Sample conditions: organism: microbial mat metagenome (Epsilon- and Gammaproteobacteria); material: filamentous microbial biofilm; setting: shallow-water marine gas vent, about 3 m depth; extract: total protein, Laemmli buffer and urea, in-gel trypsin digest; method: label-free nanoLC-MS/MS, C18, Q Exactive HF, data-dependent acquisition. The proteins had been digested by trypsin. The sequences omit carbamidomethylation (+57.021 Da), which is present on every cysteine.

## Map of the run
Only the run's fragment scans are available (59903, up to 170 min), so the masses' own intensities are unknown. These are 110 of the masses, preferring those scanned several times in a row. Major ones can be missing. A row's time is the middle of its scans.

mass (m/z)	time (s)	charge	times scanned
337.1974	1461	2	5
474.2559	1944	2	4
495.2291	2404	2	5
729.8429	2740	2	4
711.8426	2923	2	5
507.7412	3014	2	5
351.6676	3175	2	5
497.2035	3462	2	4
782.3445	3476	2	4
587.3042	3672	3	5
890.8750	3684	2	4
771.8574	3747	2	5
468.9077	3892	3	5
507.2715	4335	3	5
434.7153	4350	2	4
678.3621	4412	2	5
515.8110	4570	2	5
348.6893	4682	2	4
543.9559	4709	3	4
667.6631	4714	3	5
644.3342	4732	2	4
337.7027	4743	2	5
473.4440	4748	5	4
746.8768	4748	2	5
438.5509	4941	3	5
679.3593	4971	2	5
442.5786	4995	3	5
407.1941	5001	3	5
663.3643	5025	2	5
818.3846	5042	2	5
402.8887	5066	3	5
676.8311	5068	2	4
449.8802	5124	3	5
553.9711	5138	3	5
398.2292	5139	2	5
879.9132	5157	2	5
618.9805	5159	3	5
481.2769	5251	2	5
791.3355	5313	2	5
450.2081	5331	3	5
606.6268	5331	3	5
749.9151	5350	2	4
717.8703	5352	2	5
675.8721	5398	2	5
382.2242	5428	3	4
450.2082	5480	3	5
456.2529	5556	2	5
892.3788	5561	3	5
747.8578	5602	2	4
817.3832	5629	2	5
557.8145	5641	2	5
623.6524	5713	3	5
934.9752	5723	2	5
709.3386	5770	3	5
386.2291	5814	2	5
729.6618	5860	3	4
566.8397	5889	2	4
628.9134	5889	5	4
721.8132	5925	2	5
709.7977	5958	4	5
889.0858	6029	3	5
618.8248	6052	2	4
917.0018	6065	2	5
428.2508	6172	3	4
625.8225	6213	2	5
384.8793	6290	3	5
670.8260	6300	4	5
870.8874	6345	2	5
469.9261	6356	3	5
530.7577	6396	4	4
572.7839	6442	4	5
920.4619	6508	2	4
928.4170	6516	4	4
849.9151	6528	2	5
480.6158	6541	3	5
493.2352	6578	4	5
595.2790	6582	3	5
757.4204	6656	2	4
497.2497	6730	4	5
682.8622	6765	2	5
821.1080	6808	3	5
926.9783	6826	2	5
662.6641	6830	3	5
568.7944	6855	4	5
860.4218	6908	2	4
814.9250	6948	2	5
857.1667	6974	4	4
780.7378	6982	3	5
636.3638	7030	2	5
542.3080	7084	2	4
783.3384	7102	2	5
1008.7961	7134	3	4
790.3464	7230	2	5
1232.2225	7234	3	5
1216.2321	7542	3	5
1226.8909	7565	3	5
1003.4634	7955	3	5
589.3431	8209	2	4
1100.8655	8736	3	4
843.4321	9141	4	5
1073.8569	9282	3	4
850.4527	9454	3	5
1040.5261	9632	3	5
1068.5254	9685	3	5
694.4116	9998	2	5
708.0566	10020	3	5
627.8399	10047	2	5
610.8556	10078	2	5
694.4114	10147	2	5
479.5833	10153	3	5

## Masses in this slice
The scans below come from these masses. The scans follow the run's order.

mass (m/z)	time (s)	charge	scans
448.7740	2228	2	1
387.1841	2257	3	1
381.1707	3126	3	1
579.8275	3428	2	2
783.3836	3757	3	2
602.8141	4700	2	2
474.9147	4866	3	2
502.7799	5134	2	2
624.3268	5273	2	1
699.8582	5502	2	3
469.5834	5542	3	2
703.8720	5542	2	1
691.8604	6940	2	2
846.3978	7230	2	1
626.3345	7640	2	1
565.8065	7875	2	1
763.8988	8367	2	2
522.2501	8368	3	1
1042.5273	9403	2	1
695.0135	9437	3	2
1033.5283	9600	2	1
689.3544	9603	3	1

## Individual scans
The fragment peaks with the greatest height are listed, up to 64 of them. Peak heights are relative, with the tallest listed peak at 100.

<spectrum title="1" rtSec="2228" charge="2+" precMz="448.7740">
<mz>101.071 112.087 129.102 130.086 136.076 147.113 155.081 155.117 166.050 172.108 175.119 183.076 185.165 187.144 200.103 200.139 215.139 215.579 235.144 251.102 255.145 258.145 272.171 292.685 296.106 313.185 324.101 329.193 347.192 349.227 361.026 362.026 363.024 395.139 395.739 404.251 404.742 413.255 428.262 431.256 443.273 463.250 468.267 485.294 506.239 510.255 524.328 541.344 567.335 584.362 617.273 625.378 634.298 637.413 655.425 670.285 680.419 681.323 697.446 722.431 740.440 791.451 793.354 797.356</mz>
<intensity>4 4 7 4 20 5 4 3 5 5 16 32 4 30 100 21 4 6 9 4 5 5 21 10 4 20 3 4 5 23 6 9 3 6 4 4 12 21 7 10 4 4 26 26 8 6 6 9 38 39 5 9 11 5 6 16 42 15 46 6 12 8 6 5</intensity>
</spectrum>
Fragment assignments:
101.071 Q immonium
112.087 R-NH3 immonium
172.108 a2
175.119 y1
183.076 b2-NH3
200.103 b2
255.145 y2-NH3
272.171 y2
292.685 y5++
313.185 b3
349.227 y6++
404.742 y7-NH3++
413.255 y7++
468.267 y4-NH3
485.294 y4
567.335 y5-NH3
584.362 y5
625.378 b6
680.419 y6-NH3
697.446 y6
722.431 b7
Possible peptides:
#1 AQIVGRPR, 99%

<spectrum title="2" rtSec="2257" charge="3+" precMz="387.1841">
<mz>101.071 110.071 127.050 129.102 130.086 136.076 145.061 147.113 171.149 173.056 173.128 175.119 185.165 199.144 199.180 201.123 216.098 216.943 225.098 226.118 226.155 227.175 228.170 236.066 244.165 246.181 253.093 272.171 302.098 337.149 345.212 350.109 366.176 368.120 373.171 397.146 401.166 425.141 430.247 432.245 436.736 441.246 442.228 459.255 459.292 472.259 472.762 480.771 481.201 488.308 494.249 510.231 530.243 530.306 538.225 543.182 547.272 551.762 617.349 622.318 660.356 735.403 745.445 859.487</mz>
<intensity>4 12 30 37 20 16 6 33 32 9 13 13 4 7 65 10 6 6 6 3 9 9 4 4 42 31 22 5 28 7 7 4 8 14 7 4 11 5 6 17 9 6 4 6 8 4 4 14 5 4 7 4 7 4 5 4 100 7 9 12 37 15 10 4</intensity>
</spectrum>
Fragment assignments:
110.071 H immonium
129.102 y1-H2O
130.086 y1-NH3
136.076 Y immonium
145.061 a2
147.113 y1
173.056 b2
226.155 y2-H2O
244.165 y2
345.212 y3
366.176 internal DHL
368.120 internal DDH
397.146 a4
425.141 b4
436.736 y7++
441.246 y4-H2O
442.228 y4-NH3
459.255 y4
481.201 internal DDHL
494.249 y8++
510.231 a5
538.225 b5
551.762 y9++
622.318 y5
735.403 y6
Possible peptides:
#1 GDDHLYNTPK, 99%

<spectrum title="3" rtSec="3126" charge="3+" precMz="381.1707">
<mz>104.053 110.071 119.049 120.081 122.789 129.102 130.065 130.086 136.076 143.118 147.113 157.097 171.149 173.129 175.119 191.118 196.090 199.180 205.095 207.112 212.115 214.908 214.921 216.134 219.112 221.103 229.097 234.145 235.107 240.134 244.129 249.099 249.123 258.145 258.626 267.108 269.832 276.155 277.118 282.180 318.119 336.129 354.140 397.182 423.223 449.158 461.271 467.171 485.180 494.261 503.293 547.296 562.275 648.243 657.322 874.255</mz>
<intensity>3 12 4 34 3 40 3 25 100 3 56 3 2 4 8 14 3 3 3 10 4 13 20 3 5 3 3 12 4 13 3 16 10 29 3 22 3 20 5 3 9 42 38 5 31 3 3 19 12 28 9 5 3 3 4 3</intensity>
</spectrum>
Fragment assignments:
104.053 M immonium
110.071 H immonium
120.081 F immonium
129.102 y1-H2O
130.086 y1-NH3
136.076 Y immonium
147.113 y1
191.118 internal AF-CO
207.112 internal YA-CO
212.115 y3++
219.112 internal AF
235.107 internal YA
249.099 b2-H2O
249.123 internal FE-CO
258.145 y2-H2O
267.108 b2
276.155 y2
277.118 internal FE
336.129 b3-H2O
354.140 b3
423.223 y3
467.171 b4-H2O
485.180 b4
494.261 y4
648.243 b5
657.322 y5
Possible peptides:
#1 EHSMYAFEK, 99%

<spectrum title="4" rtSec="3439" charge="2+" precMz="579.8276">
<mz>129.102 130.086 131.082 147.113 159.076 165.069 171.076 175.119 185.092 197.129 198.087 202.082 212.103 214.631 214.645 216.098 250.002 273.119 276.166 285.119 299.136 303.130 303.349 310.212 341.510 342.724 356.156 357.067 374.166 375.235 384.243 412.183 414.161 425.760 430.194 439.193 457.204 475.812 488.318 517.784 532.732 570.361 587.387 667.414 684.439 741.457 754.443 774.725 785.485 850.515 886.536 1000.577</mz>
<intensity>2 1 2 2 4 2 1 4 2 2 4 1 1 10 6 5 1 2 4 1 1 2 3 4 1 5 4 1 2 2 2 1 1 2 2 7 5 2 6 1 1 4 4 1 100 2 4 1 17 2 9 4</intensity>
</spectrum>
Fragment assignments:
131.082 a2
159.076 b2
175.119 y1
197.129 internal PV
198.087 internal NT-H2O
202.082 internal SN
216.098 internal NT
273.119 b3
276.166 y2
285.119 internal SNT-H2O
303.130 internal SNT
310.212 internal PVL
342.724 y6++
356.156 b4-H2O
374.166 b4
375.235 y3
384.243 y7-H2O++
457.204 b5-H2O
488.318 y4
570.361 y5-NH3
587.387 y5
667.414 y6-NH3
684.439 y6
785.485 y7
886.536 y8
1000.577 y9
Possible peptides:
#1 ASNTTPVLVTR, 99%

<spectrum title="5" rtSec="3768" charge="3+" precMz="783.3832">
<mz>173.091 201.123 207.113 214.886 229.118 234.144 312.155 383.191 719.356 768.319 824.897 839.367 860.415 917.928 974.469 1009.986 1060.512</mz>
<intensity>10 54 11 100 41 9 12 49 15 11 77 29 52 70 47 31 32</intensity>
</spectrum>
Fragment assignments: none made
Possible peptides: not identified

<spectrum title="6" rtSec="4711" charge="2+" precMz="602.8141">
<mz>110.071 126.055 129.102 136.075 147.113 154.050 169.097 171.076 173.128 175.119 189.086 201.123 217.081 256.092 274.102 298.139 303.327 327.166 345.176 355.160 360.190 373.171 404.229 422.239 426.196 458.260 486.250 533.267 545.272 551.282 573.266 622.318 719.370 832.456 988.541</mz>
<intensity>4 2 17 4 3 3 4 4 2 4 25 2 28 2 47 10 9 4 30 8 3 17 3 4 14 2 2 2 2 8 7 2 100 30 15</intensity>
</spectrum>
Fragment assignments:
129.102 y1-H2O
147.113 y1
169.097 internal PA
189.086 a2
217.081 b2
256.092 b3-H2O
274.102 b3
298.139 internal PAE
345.176 a4
355.160 b4-H2O
360.190 y6++
373.171 b4
404.229 y3-H2O
422.239 y3
426.196 internal PAEQ
458.260 a5
486.250 b5
533.267 y4-H2O
551.282 y4
573.266 internal PAEQF
622.318 y5
719.370 y6
832.456 y7
988.541 y9
Possible peptides:
#1 SEGVIPAEQFK, 99%

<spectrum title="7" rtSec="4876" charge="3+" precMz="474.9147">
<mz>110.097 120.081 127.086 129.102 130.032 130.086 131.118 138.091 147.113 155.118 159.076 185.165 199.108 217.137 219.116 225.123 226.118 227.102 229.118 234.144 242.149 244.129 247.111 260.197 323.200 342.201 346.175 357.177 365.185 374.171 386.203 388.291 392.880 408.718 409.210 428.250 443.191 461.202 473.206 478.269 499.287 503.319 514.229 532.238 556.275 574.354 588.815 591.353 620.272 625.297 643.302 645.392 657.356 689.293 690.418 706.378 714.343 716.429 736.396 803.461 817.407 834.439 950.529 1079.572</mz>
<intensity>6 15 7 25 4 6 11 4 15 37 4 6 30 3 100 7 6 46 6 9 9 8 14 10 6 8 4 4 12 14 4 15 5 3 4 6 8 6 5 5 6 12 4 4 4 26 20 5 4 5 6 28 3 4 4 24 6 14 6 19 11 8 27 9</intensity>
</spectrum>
Fragment assignments:
120.081 F immonium
129.102 y1-H2O
130.086 y1-NH3
147.113 y1
159.076 internal SA
199.108 internal PE-CO
219.116 a2
227.102 internal PE
244.129 internal DK
247.111 b2
260.197 y2
323.200 y6++
374.171 internal PEF
386.203 internal AADK
388.291 y3
392.880 y11+++
409.210 b4-CH4SO
428.250 internal ADKL
461.202 internal PEFS
473.206 b4
503.319 y4
532.238 internal PEFSA
556.275 b5-CH4SO
574.354 y5
588.815 y11++
620.272 b5
645.392 y6
689.293 b6-H2O
714.343 b7-CH4SO
716.429 y7
803.461 y8
950.529 y9
1079.572 y10
Possible peptides:
#1 M[Oxidation]VPEFSAAADKLK, 99%

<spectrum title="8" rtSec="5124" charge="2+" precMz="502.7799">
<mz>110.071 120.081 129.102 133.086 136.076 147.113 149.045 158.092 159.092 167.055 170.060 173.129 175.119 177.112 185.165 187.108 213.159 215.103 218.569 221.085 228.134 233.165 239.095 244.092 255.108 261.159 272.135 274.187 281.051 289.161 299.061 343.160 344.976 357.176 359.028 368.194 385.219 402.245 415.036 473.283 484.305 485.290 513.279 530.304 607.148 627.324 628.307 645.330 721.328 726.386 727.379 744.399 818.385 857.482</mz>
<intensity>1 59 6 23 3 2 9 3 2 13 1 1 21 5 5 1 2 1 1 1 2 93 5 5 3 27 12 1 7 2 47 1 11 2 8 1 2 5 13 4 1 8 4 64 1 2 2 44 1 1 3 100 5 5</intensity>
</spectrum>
Fragment assignments:
120.081 F immonium
158.092 y1-NH3
175.119 y1
185.165 internal IV-CO
187.108 internal VD-CO
213.159 internal IV
215.103 internal VD
228.134 internal LN
233.165 a2
244.092 internal DGA
261.159 b2
272.135 y2-NH3
289.161 y2
343.160 internal VDGA
357.176 internal DGAL
385.219 y3-NH3
402.245 y3
473.283 y4
513.279 y5-NH3
530.304 y5
627.324 y6-H2O
628.307 y6-NH3
645.330 y6
726.386 y7-H2O
727.379 y7-NH3
744.399 y7
857.482 y8
Possible peptides:
#1 FIVDGALNR, 99%

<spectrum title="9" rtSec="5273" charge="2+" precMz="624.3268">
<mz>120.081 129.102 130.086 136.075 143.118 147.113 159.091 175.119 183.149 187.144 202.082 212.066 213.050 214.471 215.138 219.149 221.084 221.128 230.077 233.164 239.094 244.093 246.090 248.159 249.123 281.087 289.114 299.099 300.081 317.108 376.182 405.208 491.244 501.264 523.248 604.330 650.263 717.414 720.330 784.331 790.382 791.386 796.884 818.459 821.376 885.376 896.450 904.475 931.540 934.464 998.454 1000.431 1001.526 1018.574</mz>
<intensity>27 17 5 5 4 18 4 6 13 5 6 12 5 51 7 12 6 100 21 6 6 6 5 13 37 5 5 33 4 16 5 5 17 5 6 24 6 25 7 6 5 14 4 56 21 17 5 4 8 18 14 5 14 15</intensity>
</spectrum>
Fragment assignments:
129.102 y1-H2O
130.086 y1-NH3
147.113 y1
202.082 a2
212.066 b2-H2O
213.050 b2-NH3
230.077 b2
248.159 y2
289.114 a3
299.099 b3-H2O
300.081 b3-NH3
317.108 b3
491.244 y4
604.330 y5
717.414 y6
818.459 y7
931.540 y8
1018.574 y9
Possible peptides:
#1 DNSLTILNETK, 99%
Likely interfering peptide: TFLTNM[Oxidation]FNDK, charge 2, m/z 623.79; its peaks: b2 249.123, y3 376.182, y4 523.248, y6 784.331, y7 885.376, y8 998.454

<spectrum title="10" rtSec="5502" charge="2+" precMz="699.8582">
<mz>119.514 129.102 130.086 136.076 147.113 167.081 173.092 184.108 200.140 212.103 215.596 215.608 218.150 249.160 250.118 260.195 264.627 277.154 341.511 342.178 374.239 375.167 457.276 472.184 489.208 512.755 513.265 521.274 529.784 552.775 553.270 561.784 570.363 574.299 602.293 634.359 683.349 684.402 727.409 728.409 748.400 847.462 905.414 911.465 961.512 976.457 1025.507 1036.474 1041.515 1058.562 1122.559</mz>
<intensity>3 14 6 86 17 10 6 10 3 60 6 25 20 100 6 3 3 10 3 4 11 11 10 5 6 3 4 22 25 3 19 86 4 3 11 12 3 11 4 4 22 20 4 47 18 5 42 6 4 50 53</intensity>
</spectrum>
Fragment assignments:
129.102 y1-H2O
130.086 y1-NH3
136.076 Y immonium
147.113 y1
184.108 internal PN-CO
200.140 y2-H2O
212.103 internal PN
218.150 y2
249.160 a2
277.154 b2
374.239 y4
375.167 internal PNY
457.276 y5-CH4SO
489.208 internal PNYN
521.274 y5
529.784 y10-CH4SO++
553.270 y10-NH3++
561.784 y10++
570.363 y6-CH4SO
602.293 internal PNYNL
634.359 y6
684.402 y7-CH4SO
748.400 y7
847.462 y8-CH4SO
911.465 y8
961.512 y9-CH4SO
1025.507 y9
1058.562 y10-CH4SO
1122.559 y10
Possible peptides:
#1 YIPNYNLM[Oxidation]GVAK, 99%

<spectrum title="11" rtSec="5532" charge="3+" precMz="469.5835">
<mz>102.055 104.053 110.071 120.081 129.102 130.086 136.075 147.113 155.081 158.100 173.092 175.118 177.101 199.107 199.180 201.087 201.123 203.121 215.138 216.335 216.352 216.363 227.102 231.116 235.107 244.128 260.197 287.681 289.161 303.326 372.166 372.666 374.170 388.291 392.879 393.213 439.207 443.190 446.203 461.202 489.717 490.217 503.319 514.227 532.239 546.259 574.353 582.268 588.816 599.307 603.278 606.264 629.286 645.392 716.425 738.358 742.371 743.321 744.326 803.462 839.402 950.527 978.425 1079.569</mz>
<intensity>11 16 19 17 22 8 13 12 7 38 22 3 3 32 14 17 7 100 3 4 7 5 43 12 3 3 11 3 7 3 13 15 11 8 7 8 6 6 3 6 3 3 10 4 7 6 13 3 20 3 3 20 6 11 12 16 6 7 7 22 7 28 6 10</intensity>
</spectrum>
Relative to scan 7, this peptide measures about 15.99 Da lighter. Recurring here: scan 7's y5, y6, y7, y8, y9, y10, y11++ and y11+++. Shifted by that mass: that scan's b2 to 231.116.
Fragment assignments:
102.055 E immonium
104.053 M immonium
120.081 F immonium
129.102 y1-H2O
130.086 y1-NH3
147.113 y1
199.107 internal PE-CO
203.121 a2
227.102 internal PE
231.116 b2
235.107 internal FS
244.128 internal DK
260.197 y2
287.681 y5++
374.170 internal PEF
388.291 y3
392.879 y11+++
393.213 y11+++ iso1
461.202 internal PEFS
503.319 y4
532.239 internal PEFSA
574.353 y5
588.816 y11++
603.278 internal PEFSAA
645.392 y6
716.425 y7
803.462 y8
950.527 y9
1079.569 y10
Possible peptides:
#1 MVPEFSAAADKLK, 99%

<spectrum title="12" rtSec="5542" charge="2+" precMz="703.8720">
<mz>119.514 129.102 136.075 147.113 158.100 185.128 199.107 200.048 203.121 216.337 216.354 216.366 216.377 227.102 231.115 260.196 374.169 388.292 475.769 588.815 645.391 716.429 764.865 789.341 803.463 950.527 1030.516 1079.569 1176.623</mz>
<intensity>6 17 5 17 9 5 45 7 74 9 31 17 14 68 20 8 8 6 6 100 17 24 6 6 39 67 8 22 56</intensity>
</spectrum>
Same neutral mass as scan 11, at another charge and at about the same time. The peaks in common include that scan's y2, y3, y6, y7, y8, y9, y10 and y11++.
Fragment assignments:
129.102 y1-H2O
147.113 y1
199.107 internal PE-CO
203.121 a2
227.102 internal PE
231.115 b2
260.196 y2
374.169 internal PEF
388.292 y3
475.769 y9++
588.815 y11++
645.391 y6
716.429 y7
803.463 y8
950.527 y9
1079.569 y10
1176.623 y11
Possible peptides:
#1 MVPEFSAAADKLK, 99%

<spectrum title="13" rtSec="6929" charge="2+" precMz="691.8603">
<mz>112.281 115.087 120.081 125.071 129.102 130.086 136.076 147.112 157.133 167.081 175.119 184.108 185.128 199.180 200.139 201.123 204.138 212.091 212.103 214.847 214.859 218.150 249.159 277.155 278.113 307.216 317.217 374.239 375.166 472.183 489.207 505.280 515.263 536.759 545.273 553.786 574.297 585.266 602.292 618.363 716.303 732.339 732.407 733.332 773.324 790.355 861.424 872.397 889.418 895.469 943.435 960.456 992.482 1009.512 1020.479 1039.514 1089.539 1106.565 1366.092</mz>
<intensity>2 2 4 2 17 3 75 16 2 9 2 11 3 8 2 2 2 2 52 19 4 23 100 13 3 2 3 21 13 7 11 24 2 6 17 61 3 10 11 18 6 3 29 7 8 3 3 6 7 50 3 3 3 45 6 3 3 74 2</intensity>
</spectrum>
Compared with scan 10, the neutral mass is about 16.00 Da lighter. The peaks in common include that scan's b2, y1, y2 and y4. Moved by the same mass: that scan's y5 to 505.280, y6 to 618.363, y7 to 732.407, y8 to 895.469, y9 to 1009.512.
Fragment assignments:
129.102 y1-H2O
130.086 y1-NH3
136.076 Y immonium
147.112 y1
184.108 internal PN-CO
200.139 y2-H2O
201.123 y2-NH3
212.103 internal PN
218.150 y2
249.159 a2
277.155 b2
278.113 internal NY
317.217 y3
374.239 y4
375.166 internal PNY
489.207 internal PNYN
505.280 y5
545.273 y10-NH3++
553.786 y10++
602.292 internal PNYNL
618.363 y6
732.407 y7
733.332 internal PNYNLM
895.469 y8
992.482 y9-NH3
1009.512 y9
1089.539 y10-NH3
1106.565 y10
Possible peptides:
#1 YIPNYNLMGVAK, 99%

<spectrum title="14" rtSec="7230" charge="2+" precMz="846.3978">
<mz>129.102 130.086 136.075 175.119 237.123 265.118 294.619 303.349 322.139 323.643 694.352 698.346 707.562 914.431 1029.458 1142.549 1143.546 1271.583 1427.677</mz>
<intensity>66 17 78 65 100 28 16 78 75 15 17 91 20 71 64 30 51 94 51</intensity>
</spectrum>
Fragment assignments:
136.075 Y immonium
175.119 y1
237.123 a2
265.118 b2
322.139 b3
694.352 y5
914.431 y7
1029.458 y8
1142.549 y9
1271.583 y10
1427.677 y12
Possible peptides:
#1 TYGVELDGYINYER, 99%

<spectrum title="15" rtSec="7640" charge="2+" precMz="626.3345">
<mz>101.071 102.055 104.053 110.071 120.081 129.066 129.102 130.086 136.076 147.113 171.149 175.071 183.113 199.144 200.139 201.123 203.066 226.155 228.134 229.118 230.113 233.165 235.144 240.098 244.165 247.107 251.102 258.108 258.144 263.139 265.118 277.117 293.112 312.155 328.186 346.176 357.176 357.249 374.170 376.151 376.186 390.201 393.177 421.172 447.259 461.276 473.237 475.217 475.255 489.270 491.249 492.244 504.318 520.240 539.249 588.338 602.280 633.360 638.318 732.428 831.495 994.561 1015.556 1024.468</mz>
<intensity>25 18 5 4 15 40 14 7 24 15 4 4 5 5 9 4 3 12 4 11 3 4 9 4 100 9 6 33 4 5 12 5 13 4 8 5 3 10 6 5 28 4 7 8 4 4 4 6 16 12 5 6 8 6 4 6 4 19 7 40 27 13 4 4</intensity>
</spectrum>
Fragment assignments:
101.071 a2
102.055 E immonium
120.081 F immonium
129.066 b2
129.102 y1-H2O
130.086 y1-NH3
136.076 Y immonium
147.113 y1
171.149 internal VV-CO
199.144 internal VV
201.123 internal VE-CO
226.155 y2-H2O
229.118 internal VE
230.113 a3
235.144 internal YV-CO
240.098 b3-H2O
244.165 y2
258.108 b3
263.139 internal YV
265.118 internal EY-CO
277.117 internal EF
293.112 internal EY
328.186 internal VVE
357.249 y3
376.186 internal VEF
390.201 internal EFI
393.177 a4
421.172 b4
475.255 internal VVEF
489.270 y8-NH3++
491.249 internal EYVV
492.244 a5
504.318 y4
520.240 b5
633.360 y5
732.428 y6
831.495 y7
994.561 y8
Possible peptides:
#1 GAEYVVEFIPK, 99%

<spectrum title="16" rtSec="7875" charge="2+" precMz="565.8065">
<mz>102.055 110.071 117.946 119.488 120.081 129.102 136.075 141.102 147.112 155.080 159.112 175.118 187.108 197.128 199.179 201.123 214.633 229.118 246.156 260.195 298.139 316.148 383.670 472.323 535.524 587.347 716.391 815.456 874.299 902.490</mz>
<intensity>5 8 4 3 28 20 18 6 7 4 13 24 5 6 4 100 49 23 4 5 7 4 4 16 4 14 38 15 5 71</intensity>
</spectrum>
Fragment assignments:
102.055 E immonium
159.112 internal SV-CO
175.118 y1
187.108 internal SV
201.123 a2
229.118 b2
246.156 y2
298.139 b3-H2O
316.148 b3
472.323 y4
587.347 y5
716.391 y6
815.456 y7
902.490 y8
Possible peptides:
#1 DISVEDLLAR, 99%

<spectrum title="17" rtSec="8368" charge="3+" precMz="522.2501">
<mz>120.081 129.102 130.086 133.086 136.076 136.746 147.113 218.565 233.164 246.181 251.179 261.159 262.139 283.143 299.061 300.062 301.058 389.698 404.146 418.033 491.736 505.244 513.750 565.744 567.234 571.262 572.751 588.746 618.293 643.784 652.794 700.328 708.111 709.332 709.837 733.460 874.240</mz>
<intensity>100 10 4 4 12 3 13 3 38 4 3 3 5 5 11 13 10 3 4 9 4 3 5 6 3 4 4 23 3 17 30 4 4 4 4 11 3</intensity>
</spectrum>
Fragment assignments:
120.081 F immonium
129.102 y1-H2O
130.086 y1-NH3
136.076 Y immonium
147.113 y1
233.164 a2
246.181 y2
261.159 b2
513.750 y8++
571.262 y9++
643.784 y10-H2O++
652.794 y10++
700.328 y11-H2O++
709.332 y11++
709.837 y11++ iso1
Possible peptides:
#1 FIYDTEIWNVVK, carrying a calcium ion in place of two protons (+37.947 Da) at an undetermined site, 90%

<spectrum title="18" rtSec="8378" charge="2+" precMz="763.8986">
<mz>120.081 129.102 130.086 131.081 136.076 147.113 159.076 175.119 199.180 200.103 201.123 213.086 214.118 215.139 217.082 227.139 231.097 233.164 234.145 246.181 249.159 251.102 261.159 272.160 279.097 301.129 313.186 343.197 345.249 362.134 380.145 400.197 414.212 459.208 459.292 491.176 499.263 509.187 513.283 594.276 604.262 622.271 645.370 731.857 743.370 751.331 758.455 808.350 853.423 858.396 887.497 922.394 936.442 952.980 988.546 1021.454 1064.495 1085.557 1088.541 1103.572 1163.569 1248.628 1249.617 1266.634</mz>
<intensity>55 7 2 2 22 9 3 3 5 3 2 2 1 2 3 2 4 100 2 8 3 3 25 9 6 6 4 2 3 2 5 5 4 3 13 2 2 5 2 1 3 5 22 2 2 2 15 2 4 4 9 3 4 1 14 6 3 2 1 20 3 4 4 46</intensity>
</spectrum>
Against scan 17, this peptide measures about 37.95 Da lighter. Recurring here: that scan's b2, y1 and y2.
Fragment assignments:
120.081 F immonium
129.102 y1-H2O
130.086 y1-NH3
136.076 Y immonium
147.113 y1
213.086 internal TE-H2O
214.118 internal NV
217.082 internal DT
231.097 internal TE
233.164 a2
246.181 y2
251.102 internal YD-CO
261.159 b2
279.097 internal YD
301.129 internal WN
313.186 internal NVV
345.249 y3
362.134 internal YDT-H2O
380.145 internal YDT
400.197 internal WNV
414.212 internal IWN
459.208 internal DTEI
459.292 y4
499.263 internal WNVV
509.187 internal YDTE
513.283 internal IWNV
645.370 y5
751.331 b6-H2O
758.455 y6
887.497 y7
988.546 y8
1085.557 y9-H2O
1103.572 y9
1248.628 y10-H2O
1249.617 y10-NH3
1266.634 y10
Possible peptides:
#1 FIYDTEIWNVVK, 99%

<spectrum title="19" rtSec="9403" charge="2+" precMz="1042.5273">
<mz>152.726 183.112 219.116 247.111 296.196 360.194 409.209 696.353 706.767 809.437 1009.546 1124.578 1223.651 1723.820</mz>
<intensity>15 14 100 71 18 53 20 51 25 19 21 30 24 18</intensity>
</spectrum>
Fragment assignments:
183.112 b2-CH4SO
219.116 a2
247.111 b2
296.196 b3-CH4SO
360.194 b3
409.209 y3
696.353 y6
809.437 y7
1009.546 y9
1124.578 y10
1223.651 y11
Possible peptides:
#1 M[Oxidation]VIDGGNGVVDTVISSIFDK isolated at M+2, 90%

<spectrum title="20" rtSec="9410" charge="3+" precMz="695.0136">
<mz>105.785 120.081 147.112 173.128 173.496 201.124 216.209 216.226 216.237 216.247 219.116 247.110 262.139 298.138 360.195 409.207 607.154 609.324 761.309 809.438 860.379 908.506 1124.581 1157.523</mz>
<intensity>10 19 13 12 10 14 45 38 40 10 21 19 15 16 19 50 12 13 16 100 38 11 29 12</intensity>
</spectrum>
Fragment assignments:
120.081 F immonium
147.112 y1
173.128 internal TV-CO
201.124 internal TV
219.116 a2
247.110 b2
262.139 y2
360.195 b3
409.207 y3
609.324 y5
761.309 b8
809.438 y7
860.379 b9
908.506 y8
1124.581 y10
Possible peptides:
#1 M[Oxidation]VIDGGN[Deamidated]GVVDTVISSIFDK, 90%

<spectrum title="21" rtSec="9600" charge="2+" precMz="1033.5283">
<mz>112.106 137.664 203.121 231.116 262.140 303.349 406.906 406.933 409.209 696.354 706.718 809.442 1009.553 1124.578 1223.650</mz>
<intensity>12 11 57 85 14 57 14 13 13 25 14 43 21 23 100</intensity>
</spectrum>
Compared with scan 20, the neutral mass is about 16.98 Da lighter. The peaks in common include scan 20's y2, y3, y7 and y10.
Fragment assignments:
203.121 a2
231.116 b2
262.140 y2
409.209 y3
696.354 y6
809.442 y7
1009.553 y9
1124.578 y10
1223.650 y11
Possible peptides:
#1 MVIDGGNGVVDTVISSIFDK, 90%

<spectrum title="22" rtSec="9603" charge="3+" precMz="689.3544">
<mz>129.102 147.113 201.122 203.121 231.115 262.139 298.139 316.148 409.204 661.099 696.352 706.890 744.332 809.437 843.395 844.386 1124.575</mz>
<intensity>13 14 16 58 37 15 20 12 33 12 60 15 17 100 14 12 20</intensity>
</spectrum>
The same neutral mass as scan 21, in a different charge state and at about the same time. Shared peaks include scan 21's b2, y2, y3, y6, y7 and y10.
Fragment assignments:
129.102 y1-H2O
147.113 y1
201.122 internal TV
203.121 a2
231.115 b2
262.139 y2
298.139 internal VDT-H2O
316.148 internal VDT
409.204 y3
696.352 y6
744.332 b8
809.437 y7
843.395 b9
1124.575 y10
Possible peptides:
#1 MVIDGGNGVVDTVISSIFDK, 90%

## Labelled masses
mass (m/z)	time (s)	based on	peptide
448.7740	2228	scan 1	AQIVGRPR
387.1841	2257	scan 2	GDDHLYNTPK
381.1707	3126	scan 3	EHSMYAFEK
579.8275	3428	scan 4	ASNTTPVLVTR
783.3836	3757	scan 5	not assigned
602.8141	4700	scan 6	SEGVIPAEQFK
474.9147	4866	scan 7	M[Oxidation]VPEFSAAADKLK
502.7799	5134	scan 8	FIVDGALNR
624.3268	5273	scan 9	DNSLTILNETK
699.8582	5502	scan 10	YIPNYNLM[Oxidation]GVAK
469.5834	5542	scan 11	MVPEFSAAADKLK
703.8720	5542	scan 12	MVPEFSAAADKLK
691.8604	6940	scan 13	YIPNYNLMGVAK
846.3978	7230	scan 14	TYGVELDGYINYER
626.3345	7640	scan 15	GAEYVVEFIPK
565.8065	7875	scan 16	DISVEDLLAR
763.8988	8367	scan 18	FIYDTEIWNVVK
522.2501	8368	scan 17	FIYDTEIWNVVK, carrying a calcium ion in place of two protons (+37.947 Da) at an undetermined site
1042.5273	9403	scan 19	M[Oxidation]VIDGGNGVVDTVISSIFDK isolated at M+2
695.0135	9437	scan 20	M[Oxidation]VIDGGN[Deamidated]GVVDTVISSIFDK
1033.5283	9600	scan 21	MVIDGGNGVVDTVISSIFDK
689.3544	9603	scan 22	MVIDGGNGVVDTVISSIFDK